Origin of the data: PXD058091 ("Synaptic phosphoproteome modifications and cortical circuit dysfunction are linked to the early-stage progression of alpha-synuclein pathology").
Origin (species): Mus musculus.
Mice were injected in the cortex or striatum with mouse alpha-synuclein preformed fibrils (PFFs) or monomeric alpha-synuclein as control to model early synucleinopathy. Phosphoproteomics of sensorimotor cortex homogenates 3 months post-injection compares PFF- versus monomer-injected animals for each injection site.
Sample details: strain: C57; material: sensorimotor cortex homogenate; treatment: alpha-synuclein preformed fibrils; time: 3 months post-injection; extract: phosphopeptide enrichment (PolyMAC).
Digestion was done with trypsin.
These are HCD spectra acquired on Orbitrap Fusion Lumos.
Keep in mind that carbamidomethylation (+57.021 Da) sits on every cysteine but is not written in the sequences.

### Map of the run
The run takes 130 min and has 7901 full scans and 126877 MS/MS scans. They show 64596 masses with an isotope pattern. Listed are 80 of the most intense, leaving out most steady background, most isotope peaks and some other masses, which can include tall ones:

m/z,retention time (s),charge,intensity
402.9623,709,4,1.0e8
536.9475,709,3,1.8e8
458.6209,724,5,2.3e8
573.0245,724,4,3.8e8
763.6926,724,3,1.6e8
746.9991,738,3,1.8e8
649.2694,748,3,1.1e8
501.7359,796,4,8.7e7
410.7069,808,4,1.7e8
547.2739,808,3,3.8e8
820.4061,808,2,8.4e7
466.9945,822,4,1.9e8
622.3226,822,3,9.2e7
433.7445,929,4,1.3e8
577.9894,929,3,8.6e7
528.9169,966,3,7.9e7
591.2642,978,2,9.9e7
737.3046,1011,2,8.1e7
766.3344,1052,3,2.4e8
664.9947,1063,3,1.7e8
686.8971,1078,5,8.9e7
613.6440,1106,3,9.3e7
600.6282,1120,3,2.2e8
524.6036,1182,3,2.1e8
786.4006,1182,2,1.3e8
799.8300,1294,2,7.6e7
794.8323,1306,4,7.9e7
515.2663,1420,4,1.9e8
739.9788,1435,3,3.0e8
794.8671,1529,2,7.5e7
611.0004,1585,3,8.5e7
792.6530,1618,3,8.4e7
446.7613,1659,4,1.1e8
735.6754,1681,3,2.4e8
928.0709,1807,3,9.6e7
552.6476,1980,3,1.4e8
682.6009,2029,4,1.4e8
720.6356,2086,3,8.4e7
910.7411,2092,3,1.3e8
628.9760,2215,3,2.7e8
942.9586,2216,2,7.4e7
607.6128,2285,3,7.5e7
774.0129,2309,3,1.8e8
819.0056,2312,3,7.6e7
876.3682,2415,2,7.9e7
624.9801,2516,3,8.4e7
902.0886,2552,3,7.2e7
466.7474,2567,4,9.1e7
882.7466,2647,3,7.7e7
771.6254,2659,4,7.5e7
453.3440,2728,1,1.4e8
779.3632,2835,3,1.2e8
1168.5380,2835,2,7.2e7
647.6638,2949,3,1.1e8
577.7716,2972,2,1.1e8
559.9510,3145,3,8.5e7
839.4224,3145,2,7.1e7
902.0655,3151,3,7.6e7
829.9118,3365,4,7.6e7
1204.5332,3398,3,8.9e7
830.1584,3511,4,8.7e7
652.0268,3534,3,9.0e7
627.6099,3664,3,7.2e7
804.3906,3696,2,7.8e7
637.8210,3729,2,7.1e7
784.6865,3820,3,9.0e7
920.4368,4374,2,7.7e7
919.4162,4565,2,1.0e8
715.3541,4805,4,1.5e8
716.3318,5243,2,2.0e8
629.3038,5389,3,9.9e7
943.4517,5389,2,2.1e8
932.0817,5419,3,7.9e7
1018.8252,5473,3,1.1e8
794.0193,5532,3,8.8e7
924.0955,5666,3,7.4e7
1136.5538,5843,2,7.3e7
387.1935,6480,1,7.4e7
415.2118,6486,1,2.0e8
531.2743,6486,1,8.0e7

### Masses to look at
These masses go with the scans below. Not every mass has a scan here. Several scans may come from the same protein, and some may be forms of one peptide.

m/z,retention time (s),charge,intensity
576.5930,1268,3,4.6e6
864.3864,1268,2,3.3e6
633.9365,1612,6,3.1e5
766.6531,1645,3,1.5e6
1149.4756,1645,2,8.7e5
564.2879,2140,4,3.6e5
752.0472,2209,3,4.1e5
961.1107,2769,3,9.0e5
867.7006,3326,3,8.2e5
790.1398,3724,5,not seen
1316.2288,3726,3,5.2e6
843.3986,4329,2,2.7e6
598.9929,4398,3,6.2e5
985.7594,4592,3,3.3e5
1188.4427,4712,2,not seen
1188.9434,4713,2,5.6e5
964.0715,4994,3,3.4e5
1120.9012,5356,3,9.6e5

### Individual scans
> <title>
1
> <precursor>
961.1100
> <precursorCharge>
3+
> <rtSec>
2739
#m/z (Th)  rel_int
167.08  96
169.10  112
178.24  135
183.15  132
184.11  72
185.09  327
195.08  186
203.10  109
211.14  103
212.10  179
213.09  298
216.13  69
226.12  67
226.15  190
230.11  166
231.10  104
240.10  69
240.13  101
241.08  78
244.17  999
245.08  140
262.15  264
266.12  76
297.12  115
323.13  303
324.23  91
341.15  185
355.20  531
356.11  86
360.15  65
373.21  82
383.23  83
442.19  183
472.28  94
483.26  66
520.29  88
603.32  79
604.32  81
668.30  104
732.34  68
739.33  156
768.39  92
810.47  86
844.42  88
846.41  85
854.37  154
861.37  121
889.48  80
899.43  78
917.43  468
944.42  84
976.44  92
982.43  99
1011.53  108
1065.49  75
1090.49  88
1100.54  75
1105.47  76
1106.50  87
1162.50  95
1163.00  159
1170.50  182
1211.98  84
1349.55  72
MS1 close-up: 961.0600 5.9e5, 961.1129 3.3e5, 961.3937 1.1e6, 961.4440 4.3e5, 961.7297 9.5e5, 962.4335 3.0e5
Possible sequences:
- TTSKPLIS[+79.9663]VTAQSSTESTQDAYQDSR (very low)
- TTS[+79.9663]KPLISVTAQSSTESTQDAYQDSR (very low)
- T[+79.9663]TSKPLISVTAQSSTESTQDAYQDSR (very low)
- TTSKPLISVTAQS[+79.9663]STESTQDAYQDSR (very low)
These differ only in where the modification sits.
Source protein: Disks large-associated protein 2 (Dlgap2, Q8BJ42), if the peptide is right
Peaks accounted for under the best match:
185.09	b2-H2O
203.10	b2
262.15	y2
360.15	y3-NH3
668.30	y5
739.33	y6
810.47	b8-H3PO4
854.37	y7
982.43	y8
1170.50	y10

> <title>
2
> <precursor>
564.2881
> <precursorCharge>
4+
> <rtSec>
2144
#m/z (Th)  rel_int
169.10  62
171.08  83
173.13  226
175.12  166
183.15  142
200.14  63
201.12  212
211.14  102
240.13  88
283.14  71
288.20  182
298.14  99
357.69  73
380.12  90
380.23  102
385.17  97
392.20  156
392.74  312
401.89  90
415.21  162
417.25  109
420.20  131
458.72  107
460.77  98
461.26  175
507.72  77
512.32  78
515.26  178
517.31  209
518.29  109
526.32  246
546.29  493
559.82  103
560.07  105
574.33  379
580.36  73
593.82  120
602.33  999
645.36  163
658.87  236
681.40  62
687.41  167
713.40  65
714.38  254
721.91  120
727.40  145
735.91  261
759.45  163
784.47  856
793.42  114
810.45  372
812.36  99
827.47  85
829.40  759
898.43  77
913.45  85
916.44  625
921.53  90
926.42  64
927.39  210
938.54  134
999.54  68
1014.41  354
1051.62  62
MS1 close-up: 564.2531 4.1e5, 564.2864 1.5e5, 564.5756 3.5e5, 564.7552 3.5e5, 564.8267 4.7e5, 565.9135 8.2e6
Possible sequences:
- STAAVSY[+79.9663]TNYKKTPPPVPPR (very low)
- STAAVSYTNY[+79.9663]KKTPPPVPPR (very low)
- STAAVS[+79.9663]YTNYKKTPPPVPPR (very low)
- S[+79.9663]TAAVSYTNYKKTPPPVPPR (very low)
These differ only in where the modification sits.
Source protein: Disks large-associated protein 2 (Dlgap2, Q8BJ42), if the peptide is right
Peaks accounted for under the best match:
171.08	b2-H2O
175.12	y1
380.23	y7^2+
759.45	y7
Probably mixed in: QVRPVTEKLPANHPLLTGQR, 4+, precursor 564.33. Ions: y5 574.33, b5 580.36, y6 687.41, y7 784.47, b7 810.45, y8 921.53, b8 938.54

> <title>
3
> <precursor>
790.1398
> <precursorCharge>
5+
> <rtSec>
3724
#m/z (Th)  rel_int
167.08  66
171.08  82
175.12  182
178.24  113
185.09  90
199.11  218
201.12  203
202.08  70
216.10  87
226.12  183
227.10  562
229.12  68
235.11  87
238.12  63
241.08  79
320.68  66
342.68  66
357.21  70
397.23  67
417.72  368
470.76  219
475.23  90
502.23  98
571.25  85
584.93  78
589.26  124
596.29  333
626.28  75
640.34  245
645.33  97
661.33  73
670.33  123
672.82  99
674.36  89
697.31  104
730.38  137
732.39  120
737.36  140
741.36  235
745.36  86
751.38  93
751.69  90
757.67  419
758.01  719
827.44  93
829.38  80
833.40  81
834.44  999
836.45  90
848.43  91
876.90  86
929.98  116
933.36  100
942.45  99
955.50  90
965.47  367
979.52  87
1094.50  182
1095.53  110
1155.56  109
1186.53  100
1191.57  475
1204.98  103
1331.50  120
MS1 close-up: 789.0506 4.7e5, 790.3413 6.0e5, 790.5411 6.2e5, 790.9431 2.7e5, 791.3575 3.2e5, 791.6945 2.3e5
Possible sequences:
- DLKGPSSQEDESGGLEDS[+79.9663]PDRGACSTPEMPQFESVK (very low)
- DLKGPSSQEDES[+79.9663]GGLEDSPDRGACSTPEMPQFESVK (very low)
- DLKGPSSQEDESGGLEDSPDRGACST[+79.9663]PEMPQFESVK (very low)
- DLKGPSSQEDESGGLEDSPDRGACS[+79.9663]TPEMPQFESVK (very low)
These differ only in where the modification sits.
Source protein: Band 4.1-like protein 1 (Epb41l1, Q9Z2H5), if the peptide is right
Peaks accounted for under the best match:
199.11	b4-NH3^2+
201.12	a2
202.08	internal SGG
229.12	b2
357.21	b3
417.72	y7^2+
589.26	internal PQFES
596.29	y10^2+
834.44	y7
942.45	b9
965.47	y8
1094.50	y9
1186.53	b11
1191.57	y10

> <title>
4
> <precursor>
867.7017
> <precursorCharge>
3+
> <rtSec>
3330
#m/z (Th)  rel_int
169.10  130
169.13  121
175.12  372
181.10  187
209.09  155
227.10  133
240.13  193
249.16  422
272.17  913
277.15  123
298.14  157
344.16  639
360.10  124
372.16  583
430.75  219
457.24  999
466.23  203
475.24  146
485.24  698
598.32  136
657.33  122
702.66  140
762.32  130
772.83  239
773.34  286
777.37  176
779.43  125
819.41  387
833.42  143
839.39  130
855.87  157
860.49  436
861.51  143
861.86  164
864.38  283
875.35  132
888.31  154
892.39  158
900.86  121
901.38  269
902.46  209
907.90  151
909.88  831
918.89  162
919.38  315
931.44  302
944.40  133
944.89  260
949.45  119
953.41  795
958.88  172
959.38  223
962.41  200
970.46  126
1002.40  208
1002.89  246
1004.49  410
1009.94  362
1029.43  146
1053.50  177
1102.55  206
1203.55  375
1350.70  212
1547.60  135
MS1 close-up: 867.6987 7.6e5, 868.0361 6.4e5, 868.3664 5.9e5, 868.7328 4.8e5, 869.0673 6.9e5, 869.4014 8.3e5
Possible sequences:
- [-17.0265]-QPYLLSPAESCPMDHHRCS[+79.9663]PR (high)
- [-17.0265]-QPYLLSPAES[+79.9663]CPMDHHRCSPR (very low)
These differ only in where the modification sits.
Source protein: Disks large-associated protein 2 (Dlgap2, Q8BJ42)
Peaks accounted for under the best match:
169.10	internal PA
175.12	y1
181.10	a2
209.09	b2
249.16	internal YL-CO
272.17	y2
277.15	internal YL
298.14	internal PAE
344.16	a3
372.16	b3
457.24	a4
466.23	y7-H3PO4^2+
485.24	b4
598.32	b5
657.33	y5-H3PO4
875.35	y6-NH3
909.88	y15-H3PO4^2+
931.44	y7-H3PO4
953.41	y16-H3PO4^2+
958.88	y15^2+
959.38	y15^2+ iso1
1002.40	y16^2+
1009.94	y17-H3PO4^2+
1029.43	y7

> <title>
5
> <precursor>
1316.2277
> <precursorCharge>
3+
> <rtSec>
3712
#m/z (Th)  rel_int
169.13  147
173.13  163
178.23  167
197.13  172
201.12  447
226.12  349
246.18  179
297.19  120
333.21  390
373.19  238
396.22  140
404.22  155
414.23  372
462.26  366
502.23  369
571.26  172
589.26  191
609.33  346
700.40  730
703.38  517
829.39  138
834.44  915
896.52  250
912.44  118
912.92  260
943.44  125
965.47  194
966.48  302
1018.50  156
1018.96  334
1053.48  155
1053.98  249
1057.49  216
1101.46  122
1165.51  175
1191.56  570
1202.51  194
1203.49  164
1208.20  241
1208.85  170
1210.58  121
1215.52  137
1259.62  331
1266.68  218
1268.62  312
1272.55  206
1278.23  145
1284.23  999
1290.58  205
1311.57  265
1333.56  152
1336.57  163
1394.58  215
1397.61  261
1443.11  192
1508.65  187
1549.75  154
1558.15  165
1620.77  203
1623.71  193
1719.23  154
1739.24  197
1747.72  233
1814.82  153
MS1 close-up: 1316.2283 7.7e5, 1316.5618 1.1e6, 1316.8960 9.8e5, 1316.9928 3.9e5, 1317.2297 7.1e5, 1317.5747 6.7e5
Possible sequences:
- DLKGPSSQEDESGGLEDSPDRGACST[+79.9663]PEMPQFESVK (very low)
- DLKGPSSQEDESGGLEDS[+79.9663]PDRGACSTPEMPQFESVK (very low)
- DLKGPSSQEDES[+79.9663]GGLEDSPDRGACSTPEMPQFESVK (very low)
- DLKGPSSQEDESGGLEDSPDRGACS[+79.9663]TPEMPQFESVK (very low)
These differ only in where the modification sits.
Source protein: Band 4.1-like protein 1 (Epb41l1, Q9Z2H5), if the peptide is right
Peaks accounted for under the best match:
201.12	a2
246.18	y2
333.21	y3
373.19	internal PQF
396.22	b4-H2O
414.23	b4
462.26	y4
502.23	internal PQFE
589.26	internal PQFES
609.33	y5
834.44	y7
965.47	y8
1057.49	b10
1191.56	y10
1747.72	y15

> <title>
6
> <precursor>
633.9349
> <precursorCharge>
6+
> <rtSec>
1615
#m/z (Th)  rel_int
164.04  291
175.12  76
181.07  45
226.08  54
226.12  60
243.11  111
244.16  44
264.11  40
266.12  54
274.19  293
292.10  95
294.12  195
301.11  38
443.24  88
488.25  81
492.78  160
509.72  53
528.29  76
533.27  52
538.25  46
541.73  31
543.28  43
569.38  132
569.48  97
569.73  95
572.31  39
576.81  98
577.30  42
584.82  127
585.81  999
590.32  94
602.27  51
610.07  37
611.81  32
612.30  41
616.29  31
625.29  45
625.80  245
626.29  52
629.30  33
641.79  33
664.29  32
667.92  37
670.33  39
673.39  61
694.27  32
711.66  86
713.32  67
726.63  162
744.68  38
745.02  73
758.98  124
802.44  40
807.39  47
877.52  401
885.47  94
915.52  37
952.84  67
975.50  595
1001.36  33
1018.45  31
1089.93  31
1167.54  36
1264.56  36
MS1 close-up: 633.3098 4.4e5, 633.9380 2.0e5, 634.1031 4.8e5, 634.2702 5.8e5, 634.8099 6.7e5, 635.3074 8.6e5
Possible sequences:
- NQPQLCAGHTCGLSPPDDCEHPHDHMHHGSDVR (high)
Source protein: Disks large-associated protein 2 (Dlgap2, Q8BJ42)
Peaks accounted for:
175.12	y1
226.08	b2-NH3
243.11	b2
274.19	y2
533.27	y5
538.25	y9^2+
664.29	y11^2+
670.33	y6
694.27	y17^3+
726.63	y18^3+
758.98	y19^3+
807.39	y7

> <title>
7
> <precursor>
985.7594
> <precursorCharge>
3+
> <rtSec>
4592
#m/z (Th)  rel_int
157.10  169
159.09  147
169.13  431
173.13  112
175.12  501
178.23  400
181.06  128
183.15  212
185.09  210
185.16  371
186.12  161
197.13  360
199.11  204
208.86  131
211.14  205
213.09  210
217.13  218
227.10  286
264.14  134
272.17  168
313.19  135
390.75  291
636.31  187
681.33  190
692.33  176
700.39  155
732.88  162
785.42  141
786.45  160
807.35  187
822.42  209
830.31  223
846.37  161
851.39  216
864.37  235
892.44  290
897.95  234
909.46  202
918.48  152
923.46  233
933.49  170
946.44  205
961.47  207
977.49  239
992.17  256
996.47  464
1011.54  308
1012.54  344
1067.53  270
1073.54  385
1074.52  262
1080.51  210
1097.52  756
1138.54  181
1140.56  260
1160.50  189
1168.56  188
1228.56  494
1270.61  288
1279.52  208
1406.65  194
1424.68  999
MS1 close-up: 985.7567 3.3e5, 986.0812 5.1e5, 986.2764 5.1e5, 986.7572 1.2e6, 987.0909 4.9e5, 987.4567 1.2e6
Possible sequences:
- AIQAGYS[+79.9663]QDDECIPVMTSSNMTSTIR (low)
- AIQAGY[+79.9663]SQDDECIPVMTSSNMTSTIR (low)
These differ only in where the modification sits.
Source protein: Disks large-associated protein 2 (Dlgap2, Q8BJ42)
Peaks accounted for under the best match:
175.12	y1
186.12	y3-H2O^2+
313.19	b3
822.42	y7
909.46	y8
996.47	y9
1080.51	y10-NH3
1097.52	y10
1160.50	b11-H3PO4
1228.56	y11
1406.65	y13-H2O
1424.68	y13

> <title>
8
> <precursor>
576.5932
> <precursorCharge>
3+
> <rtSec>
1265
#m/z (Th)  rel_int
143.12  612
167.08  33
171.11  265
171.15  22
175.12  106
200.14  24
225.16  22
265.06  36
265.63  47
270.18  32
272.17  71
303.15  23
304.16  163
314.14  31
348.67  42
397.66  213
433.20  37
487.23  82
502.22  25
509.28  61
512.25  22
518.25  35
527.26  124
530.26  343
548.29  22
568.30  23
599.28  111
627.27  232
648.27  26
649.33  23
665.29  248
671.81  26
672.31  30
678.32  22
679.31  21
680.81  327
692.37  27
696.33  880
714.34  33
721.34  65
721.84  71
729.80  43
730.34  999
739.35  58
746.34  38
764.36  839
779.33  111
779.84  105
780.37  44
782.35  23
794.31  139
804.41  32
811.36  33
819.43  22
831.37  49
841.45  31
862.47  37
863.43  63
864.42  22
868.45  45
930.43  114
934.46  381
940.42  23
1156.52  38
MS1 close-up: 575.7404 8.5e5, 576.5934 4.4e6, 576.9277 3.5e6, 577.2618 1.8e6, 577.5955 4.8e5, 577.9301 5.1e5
Possible sequences:
- AVVYRETDPS[+79.9663]PEER (very high)
Source protein: Band 4.1-like protein 1 (Epb41l1, Q9Z2H5)
Peaks accounted for:
143.12	a2
171.11	b2
175.12	y1
265.06	internal PS[+79.9663]
265.63	y4^2+
270.18	b3
304.16	y2
348.67	y6-H3PO4^2+
397.66	y6^2+
433.20	y3
502.22	internal RETD
512.25	y4-H2O
530.26	y4
548.29	internal VYRE
599.28	y5-H3PO4
648.27	y10^2+
680.81	y11-H3PO4^2+
696.33	y6-H3PO4
729.80	y11^2+
730.34	y12-H3PO4^2+
779.33	y12^2+
794.31	y6
811.36	y7-H3PO4
934.46	b8

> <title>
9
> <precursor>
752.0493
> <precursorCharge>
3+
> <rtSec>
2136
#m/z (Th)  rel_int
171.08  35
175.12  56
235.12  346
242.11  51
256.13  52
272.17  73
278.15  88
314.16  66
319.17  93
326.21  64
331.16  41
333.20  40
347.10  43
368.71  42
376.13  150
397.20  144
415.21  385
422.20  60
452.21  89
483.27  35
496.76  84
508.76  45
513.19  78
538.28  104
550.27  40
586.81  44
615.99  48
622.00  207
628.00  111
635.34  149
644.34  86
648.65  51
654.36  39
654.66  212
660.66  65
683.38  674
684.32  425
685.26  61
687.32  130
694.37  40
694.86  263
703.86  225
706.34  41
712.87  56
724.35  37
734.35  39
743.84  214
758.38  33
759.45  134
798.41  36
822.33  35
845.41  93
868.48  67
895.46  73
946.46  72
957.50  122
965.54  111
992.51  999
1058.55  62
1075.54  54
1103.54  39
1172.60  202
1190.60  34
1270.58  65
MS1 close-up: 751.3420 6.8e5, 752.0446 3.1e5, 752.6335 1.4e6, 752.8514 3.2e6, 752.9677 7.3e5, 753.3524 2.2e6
Possible sequences:
- STAAVSYTNYKKT[+79.9663]PPPVPPR (low)
- STAAVSYTNY[+79.9663]KKTPPPVPPR (very low)
- STAAVSY[+79.9663]TNYKKTPPPVPPR (very low)
- STAAVS[+79.9663]YTNYKKTPPPVPPR (very low)
These differ only in where the modification sits.
Source protein: Disks large-associated protein 2 (Dlgap2, Q8BJ42)
Peaks accounted for under the best match:
171.08	b2-H2O
175.12	y1
242.11	b3-H2O
272.17	y2
331.16	b4
759.45	y7
1075.54	y19-NH3^2+

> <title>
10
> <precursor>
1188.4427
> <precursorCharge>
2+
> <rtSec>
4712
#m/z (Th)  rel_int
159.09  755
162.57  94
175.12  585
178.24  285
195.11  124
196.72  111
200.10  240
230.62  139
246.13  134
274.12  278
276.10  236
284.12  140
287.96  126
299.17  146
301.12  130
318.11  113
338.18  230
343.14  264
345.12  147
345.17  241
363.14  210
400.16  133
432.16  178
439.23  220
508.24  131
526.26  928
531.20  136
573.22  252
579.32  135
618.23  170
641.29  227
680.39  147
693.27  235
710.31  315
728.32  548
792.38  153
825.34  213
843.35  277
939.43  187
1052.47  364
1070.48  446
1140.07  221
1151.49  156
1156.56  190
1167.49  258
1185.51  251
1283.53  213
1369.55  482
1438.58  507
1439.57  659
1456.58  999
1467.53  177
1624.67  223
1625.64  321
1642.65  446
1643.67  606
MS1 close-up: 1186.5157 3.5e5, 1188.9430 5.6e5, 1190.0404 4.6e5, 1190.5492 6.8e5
Possible sequences:
- SGMSSWWSS[+79.9663]DDNLDSDSTYR (high)
- SGMSSWWSSDDNLDS[+79.9663]DSTYR (very low)
These differ only in where the modification sits.
Source protein: Disks large-associated protein 2 (Dlgap2, Q8BJ42)
Peaks accounted for under the best match:
159.09	imm. W
175.12	y1
246.13	internal SW-CO
274.12	internal SW
276.10	b3
338.18	y2
345.12	b4-H2O
363.14	b4
432.16	b5-H2O
439.23	y3
526.26	y4
618.23	b6-H2O
641.29	y5
710.31	y6-H2O
728.32	y6
825.34	y7-H2O
843.35	y7
1052.47	y9-H2O
1070.48	y9
1167.49	y10-H2O
1185.51	y10
1369.55	y12-H3PO4
1456.58	y13-H3PO4
1467.53	y12
1642.65	y14-H3PO4
1643.67	y14-H3PO4 iso1

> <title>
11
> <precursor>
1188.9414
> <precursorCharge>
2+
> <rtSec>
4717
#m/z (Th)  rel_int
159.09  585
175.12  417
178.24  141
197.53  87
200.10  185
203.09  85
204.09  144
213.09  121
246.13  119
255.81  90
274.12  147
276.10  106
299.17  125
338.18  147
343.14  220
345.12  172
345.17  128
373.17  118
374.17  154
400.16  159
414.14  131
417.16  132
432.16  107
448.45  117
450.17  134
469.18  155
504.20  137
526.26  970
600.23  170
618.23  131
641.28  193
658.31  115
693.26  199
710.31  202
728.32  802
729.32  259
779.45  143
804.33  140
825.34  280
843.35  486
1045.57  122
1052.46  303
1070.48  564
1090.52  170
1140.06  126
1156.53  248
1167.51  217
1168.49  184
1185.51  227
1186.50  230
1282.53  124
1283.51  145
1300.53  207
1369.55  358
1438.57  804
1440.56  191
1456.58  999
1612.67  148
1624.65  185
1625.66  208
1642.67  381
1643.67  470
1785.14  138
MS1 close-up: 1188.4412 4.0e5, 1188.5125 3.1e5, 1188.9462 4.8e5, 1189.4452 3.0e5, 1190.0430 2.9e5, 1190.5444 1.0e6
Possible sequences:
- SGMSSWWSS[+79.9663]DDNLDSDSTYR with an M+1 precursor (high)
- SGMSSWWS[+79.9663]SDDNLDSDSTYR with an M+1 precursor (very low)
These differ only in where the modification sits.
Source protein: Disks large-associated protein 2 (Dlgap2, Q8BJ42)
Peaks accounted for under the best match:
159.09	imm. W
175.12	y1
246.13	internal SW-CO
274.12	internal SW
276.10	b3
338.18	y2
345.12	b4-H2O
432.16	b5-H2O
450.17	b5
526.26	y4
618.23	b6-H2O
641.28	y5
710.31	y6-H2O
728.32	y6
825.34	y7-H2O
843.35	y7
1052.46	y9-H2O
1070.48	y9
1168.49	y10-NH3
1185.51	y10
1282.53	y11-H2O
1283.51	y11-NH3
1300.53	y11
1369.55	y12-H3PO4
1456.58	y13-H3PO4
1642.67	y14-H3PO4
1643.67	y14-H3PO4 iso1

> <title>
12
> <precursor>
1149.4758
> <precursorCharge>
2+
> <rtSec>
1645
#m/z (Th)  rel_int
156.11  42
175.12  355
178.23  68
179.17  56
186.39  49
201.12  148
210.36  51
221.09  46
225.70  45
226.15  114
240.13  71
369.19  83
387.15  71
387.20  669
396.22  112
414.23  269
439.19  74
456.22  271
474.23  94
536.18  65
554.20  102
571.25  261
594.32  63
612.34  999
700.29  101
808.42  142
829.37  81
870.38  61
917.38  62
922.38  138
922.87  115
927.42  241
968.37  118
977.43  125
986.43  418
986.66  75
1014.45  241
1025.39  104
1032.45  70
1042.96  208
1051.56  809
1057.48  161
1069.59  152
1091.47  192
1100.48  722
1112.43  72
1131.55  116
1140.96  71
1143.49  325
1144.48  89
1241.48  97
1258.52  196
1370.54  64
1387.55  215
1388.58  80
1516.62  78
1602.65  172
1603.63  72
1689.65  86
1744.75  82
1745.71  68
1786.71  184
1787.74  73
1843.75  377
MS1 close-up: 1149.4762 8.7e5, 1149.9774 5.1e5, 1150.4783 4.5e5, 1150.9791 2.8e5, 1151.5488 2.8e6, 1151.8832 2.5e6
Possible sequences:
- DLKGPSSQEDESGGLEDS[+79.9663]PDR (very high)
Source protein: Band 4.1-like protein 1 (Epb41l1, Q9Z2H5)
Peaks accounted for:
175.12	y1
201.12	a2
369.19	y3-H2O
387.20	y3
396.22	b4-H2O
414.23	b4
456.22	y4-H3PO4
536.18	y4-H2O
554.20	y4
571.25	y5-H3PO4
700.29	y6-H3PO4
870.38	y8-H3PO4
922.38	y18-H3PO4^2+
927.42	y9-H3PO4
968.37	y8
986.43	y19-H3PO4^2+
1014.45	y10-H3PO4
1025.39	y9
1042.96	y20-H3PO4^2+
1057.48	b10
1100.48	parent-H3PO4^2+
1112.43	y10
1140.96	parent-NH3^2+
1143.49	y11-H3PO4
1241.48	y11
1258.52	y12-H3PO4
1387.55	y13-H3PO4
1602.65	y15-H3PO4
1744.75	b17
1843.75	y18-H3PO4

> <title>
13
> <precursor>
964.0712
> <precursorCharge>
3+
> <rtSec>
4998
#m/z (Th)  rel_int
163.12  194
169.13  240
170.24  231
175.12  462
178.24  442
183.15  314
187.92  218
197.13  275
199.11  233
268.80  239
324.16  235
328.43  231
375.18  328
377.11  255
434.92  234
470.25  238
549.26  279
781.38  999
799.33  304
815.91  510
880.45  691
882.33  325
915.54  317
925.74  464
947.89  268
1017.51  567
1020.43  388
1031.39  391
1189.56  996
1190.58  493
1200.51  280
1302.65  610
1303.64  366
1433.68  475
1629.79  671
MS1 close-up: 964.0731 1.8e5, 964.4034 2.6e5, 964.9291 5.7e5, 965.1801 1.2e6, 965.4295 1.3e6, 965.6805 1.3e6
Possible sequences:
- SSVHS[+79.9663]ECMMMPVMLGDHVSSSTFPR with an M+1 precursor (low)
- SS[+79.9663]VHSECMMMPVMLGDHVSSSTFPR with an M+1 precursor (very low)
- S[+79.9663]SVHSECMMMPVMLGDHVSSSTFPR with an M+1 precursor (very low)
These differ only in where the modification sits.
Source protein: Disks large-associated protein 2 (Dlgap2, Q8BJ42)
Peaks accounted for under the best match:
169.13	internal PV-CO
175.12	y1
197.13	internal PV
781.38	y7
880.45	y8
1017.51	y9
1189.56	y11
1302.65	y12
1433.68	y13
1629.79	y15

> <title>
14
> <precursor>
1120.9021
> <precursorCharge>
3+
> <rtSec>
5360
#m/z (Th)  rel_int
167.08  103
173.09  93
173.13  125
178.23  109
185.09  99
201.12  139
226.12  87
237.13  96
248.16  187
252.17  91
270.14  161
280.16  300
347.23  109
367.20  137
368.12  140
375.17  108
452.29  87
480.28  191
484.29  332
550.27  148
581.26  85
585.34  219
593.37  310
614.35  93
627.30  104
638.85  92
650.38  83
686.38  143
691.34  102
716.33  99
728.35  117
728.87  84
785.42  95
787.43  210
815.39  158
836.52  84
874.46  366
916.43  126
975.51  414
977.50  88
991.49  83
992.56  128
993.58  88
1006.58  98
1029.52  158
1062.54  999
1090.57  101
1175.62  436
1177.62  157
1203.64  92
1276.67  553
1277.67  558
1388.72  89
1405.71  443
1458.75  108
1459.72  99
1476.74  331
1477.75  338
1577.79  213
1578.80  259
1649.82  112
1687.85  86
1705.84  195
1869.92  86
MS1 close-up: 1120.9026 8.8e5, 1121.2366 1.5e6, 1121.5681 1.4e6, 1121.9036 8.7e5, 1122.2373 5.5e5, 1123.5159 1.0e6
Possible sequences:
- SLS[+79.9663]PIIGKDVLTSTYGATAETLSTSTTTHVTK (very high)
Source protein: Band 4.1-like protein 1 (Epb41l1, Q9Z2H5)
Peaks accounted for:
173.09	internal AT
173.13	a2
201.12	b2
237.13	internal HV
248.16	y2
270.14	b3-H3PO4
347.23	y3
367.20	b4-H3PO4
368.12	b3
480.28	b5-H3PO4
484.29	y4
585.34	y5
593.37	b6-H3PO4
638.85	y12^2+
686.38	y6
691.34	b6
787.43	y7
874.46	y8
975.51	y9
1062.54	y10
1175.62	y11
1203.64	b11
1276.67	y12
1277.67	y12 iso1
1405.71	y13
1458.75	y14-H2O
1459.72	y14-NH3
1476.74	y14
1477.75	y14 iso1
1577.79	y15
1578.80	y15 iso1
1687.85	y17-H2O

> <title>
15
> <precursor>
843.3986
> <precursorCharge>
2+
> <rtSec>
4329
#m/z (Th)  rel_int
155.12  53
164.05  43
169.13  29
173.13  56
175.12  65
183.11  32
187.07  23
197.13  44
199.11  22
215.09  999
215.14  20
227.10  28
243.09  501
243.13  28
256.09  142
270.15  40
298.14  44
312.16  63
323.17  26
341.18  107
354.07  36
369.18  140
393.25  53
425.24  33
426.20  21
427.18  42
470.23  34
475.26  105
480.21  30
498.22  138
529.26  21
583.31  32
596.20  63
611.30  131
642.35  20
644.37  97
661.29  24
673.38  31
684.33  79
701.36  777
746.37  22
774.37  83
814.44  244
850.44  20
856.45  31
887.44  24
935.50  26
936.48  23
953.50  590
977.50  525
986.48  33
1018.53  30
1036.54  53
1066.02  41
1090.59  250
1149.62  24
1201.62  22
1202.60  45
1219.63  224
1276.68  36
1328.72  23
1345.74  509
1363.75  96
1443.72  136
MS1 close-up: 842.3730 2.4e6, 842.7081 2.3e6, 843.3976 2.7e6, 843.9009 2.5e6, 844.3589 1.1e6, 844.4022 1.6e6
Possible sequences:
- ADS[+79.9663]IEIYIPEAQTR (high)
Source protein: Disks large-associated protein 2 (Dlgap2, Q8BJ42) (or a close relative)
Peaks accounted for:
175.12	y1
187.07	b2
199.11	internal PE-CO
215.14	internal IE-CO
227.10	internal PE
243.13	internal IE
256.09	b3-H3PO4
298.14	internal PEA
354.07	b3
369.18	b4-H3PO4
426.20	internal PEAQ
475.26	y4
498.22	b5-H3PO4
596.20	b5
611.30	b6-H3PO4
684.33	y6-NH3
701.36	y6
774.37	b7-H3PO4
814.44	y7
887.44	b8-H3PO4
977.50	y8
1090.59	y9
1201.62	y10-H2O
1202.60	y10-NH3
1219.63	y10

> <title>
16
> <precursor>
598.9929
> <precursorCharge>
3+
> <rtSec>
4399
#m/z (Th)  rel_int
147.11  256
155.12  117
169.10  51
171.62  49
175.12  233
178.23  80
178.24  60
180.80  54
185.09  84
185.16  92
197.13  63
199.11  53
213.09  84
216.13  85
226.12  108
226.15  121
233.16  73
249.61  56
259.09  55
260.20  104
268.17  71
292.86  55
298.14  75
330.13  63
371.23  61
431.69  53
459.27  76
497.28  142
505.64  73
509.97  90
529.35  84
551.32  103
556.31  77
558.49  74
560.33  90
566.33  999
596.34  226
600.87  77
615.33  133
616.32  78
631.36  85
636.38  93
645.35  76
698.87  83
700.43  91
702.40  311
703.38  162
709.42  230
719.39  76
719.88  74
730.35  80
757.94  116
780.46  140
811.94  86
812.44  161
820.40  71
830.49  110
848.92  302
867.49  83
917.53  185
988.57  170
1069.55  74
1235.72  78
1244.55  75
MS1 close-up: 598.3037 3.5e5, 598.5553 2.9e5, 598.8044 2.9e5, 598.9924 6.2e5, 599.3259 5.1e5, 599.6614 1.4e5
Possible sequences:
- S[+79.9663]IDKAVLASKAEELLK (very high)
Source protein: Disks large-associated protein 2 (Dlgap2, Q8BJ42)
Peaks accounted for:
147.11	y1
216.13	internal SK
259.09	internal EE
260.20	y2
298.14	b3-H3PO4
330.13	internal AEE
371.23	internal VLAS
459.27	y8^2+
497.28	b5-H3PO4
551.32	y10^2+
566.33	parent-H3PO4^3+
596.34	b6-H3PO4
600.87	y11^2+
631.36	y5
636.38	y12^2+
700.43	y13^2+
702.40	y6
709.42	b7-H3PO4
719.39	b14-H3PO4^2+
757.94	y14^2+
780.46	b8-H3PO4
830.49	y7
867.49	b9-H3PO4
917.53	y8
988.57	y9

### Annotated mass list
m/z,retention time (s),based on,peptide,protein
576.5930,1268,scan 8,AVVYRETDPS[+79.9663]PEER,Epb41l1
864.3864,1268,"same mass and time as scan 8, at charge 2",AVVYRETDPS[+79.9663]PEER,Epb41l1
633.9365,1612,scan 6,NQPQLCAGHTCGLSPPDDCEHPHDHMHHGSDVR,Dlgap2
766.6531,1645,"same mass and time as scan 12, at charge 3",DLKGPSSQEDESGGLEDS[+79.9663]PDR,Epb41l1
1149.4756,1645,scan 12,DLKGPSSQEDESGGLEDS[+79.9663]PDR,Epb41l1
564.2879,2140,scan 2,STAAVSY[+79.9663]TNYKKTPPPVPPR (only a guess),"Dlgap2, if the peptide is right"
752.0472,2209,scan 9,STAAVSYTNYKKT[+79.9663]PPPVPPR (site uncertain),Dlgap2
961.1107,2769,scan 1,TTSKPLIS[+79.9663]VTAQSSTESTQDAYQDSR (only a guess),"Dlgap2, if the peptide is right"
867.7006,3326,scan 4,[-17.0265]-QPYLLSPAESCPMDHHRCS[+79.9663]PR (site uncertain),Dlgap2
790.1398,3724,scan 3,DLKGPSSQEDESGGLEDS[+79.9663]PDRGACSTPEMPQFESVK (only a guess),"Epb41l1, if the peptide is right"
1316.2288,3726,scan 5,DLKGPSSQEDESGGLEDSPDRGACST[+79.9663]PEMPQFESVK (only a guess),"Epb41l1, if the peptide is right"
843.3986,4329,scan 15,ADS[+79.9663]IEIYIPEAQTR,Dlgap2 (or a close relative)
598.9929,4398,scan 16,S[+79.9663]IDKAVLASKAEELLK,Dlgap2
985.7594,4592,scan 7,AIQAGYS[+79.9663]QDDECIPVMTSSNMTSTIR (site uncertain),Dlgap2
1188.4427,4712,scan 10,SGMSSWWSS[+79.9663]DDNLDSDSTYR (site uncertain),Dlgap2
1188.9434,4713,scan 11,SGMSSWWSS[+79.9663]DDNLDSDSTYR with an M+1 precursor (site uncertain),Dlgap2
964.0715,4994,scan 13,SSVHS[+79.9663]ECMMMPVMLGDHVSSSTFPR with an M+1 precursor (site uncertain),Dlgap2
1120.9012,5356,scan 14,SLS[+79.9663]PIIGKDVLTSTYGATAETLSTSTTTHVTK,Epb41l1

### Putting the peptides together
- Scans 4, 6, 7, 9, 10, 11, 13, 15 and 16: 8 peptides of Disks large-associated protein 2 (Dlgap2, Q8BJ42). These scans cover residues 88-166, 294-313, 578-623, 700-715 and 1045-1058 of its 1059 residues. 1 of the peptides could also come from a close relative. Scans 1 and 2 may belong here too.
- Scans 8, 12 and 14: 3 peptides of Band 4.1-like protein 1 (Epb41l1, Q9Z2H5). These scans cover residues 660-680, 780-811 and 859-872 of its 879 residues. Scans 3 and 5 may belong here too.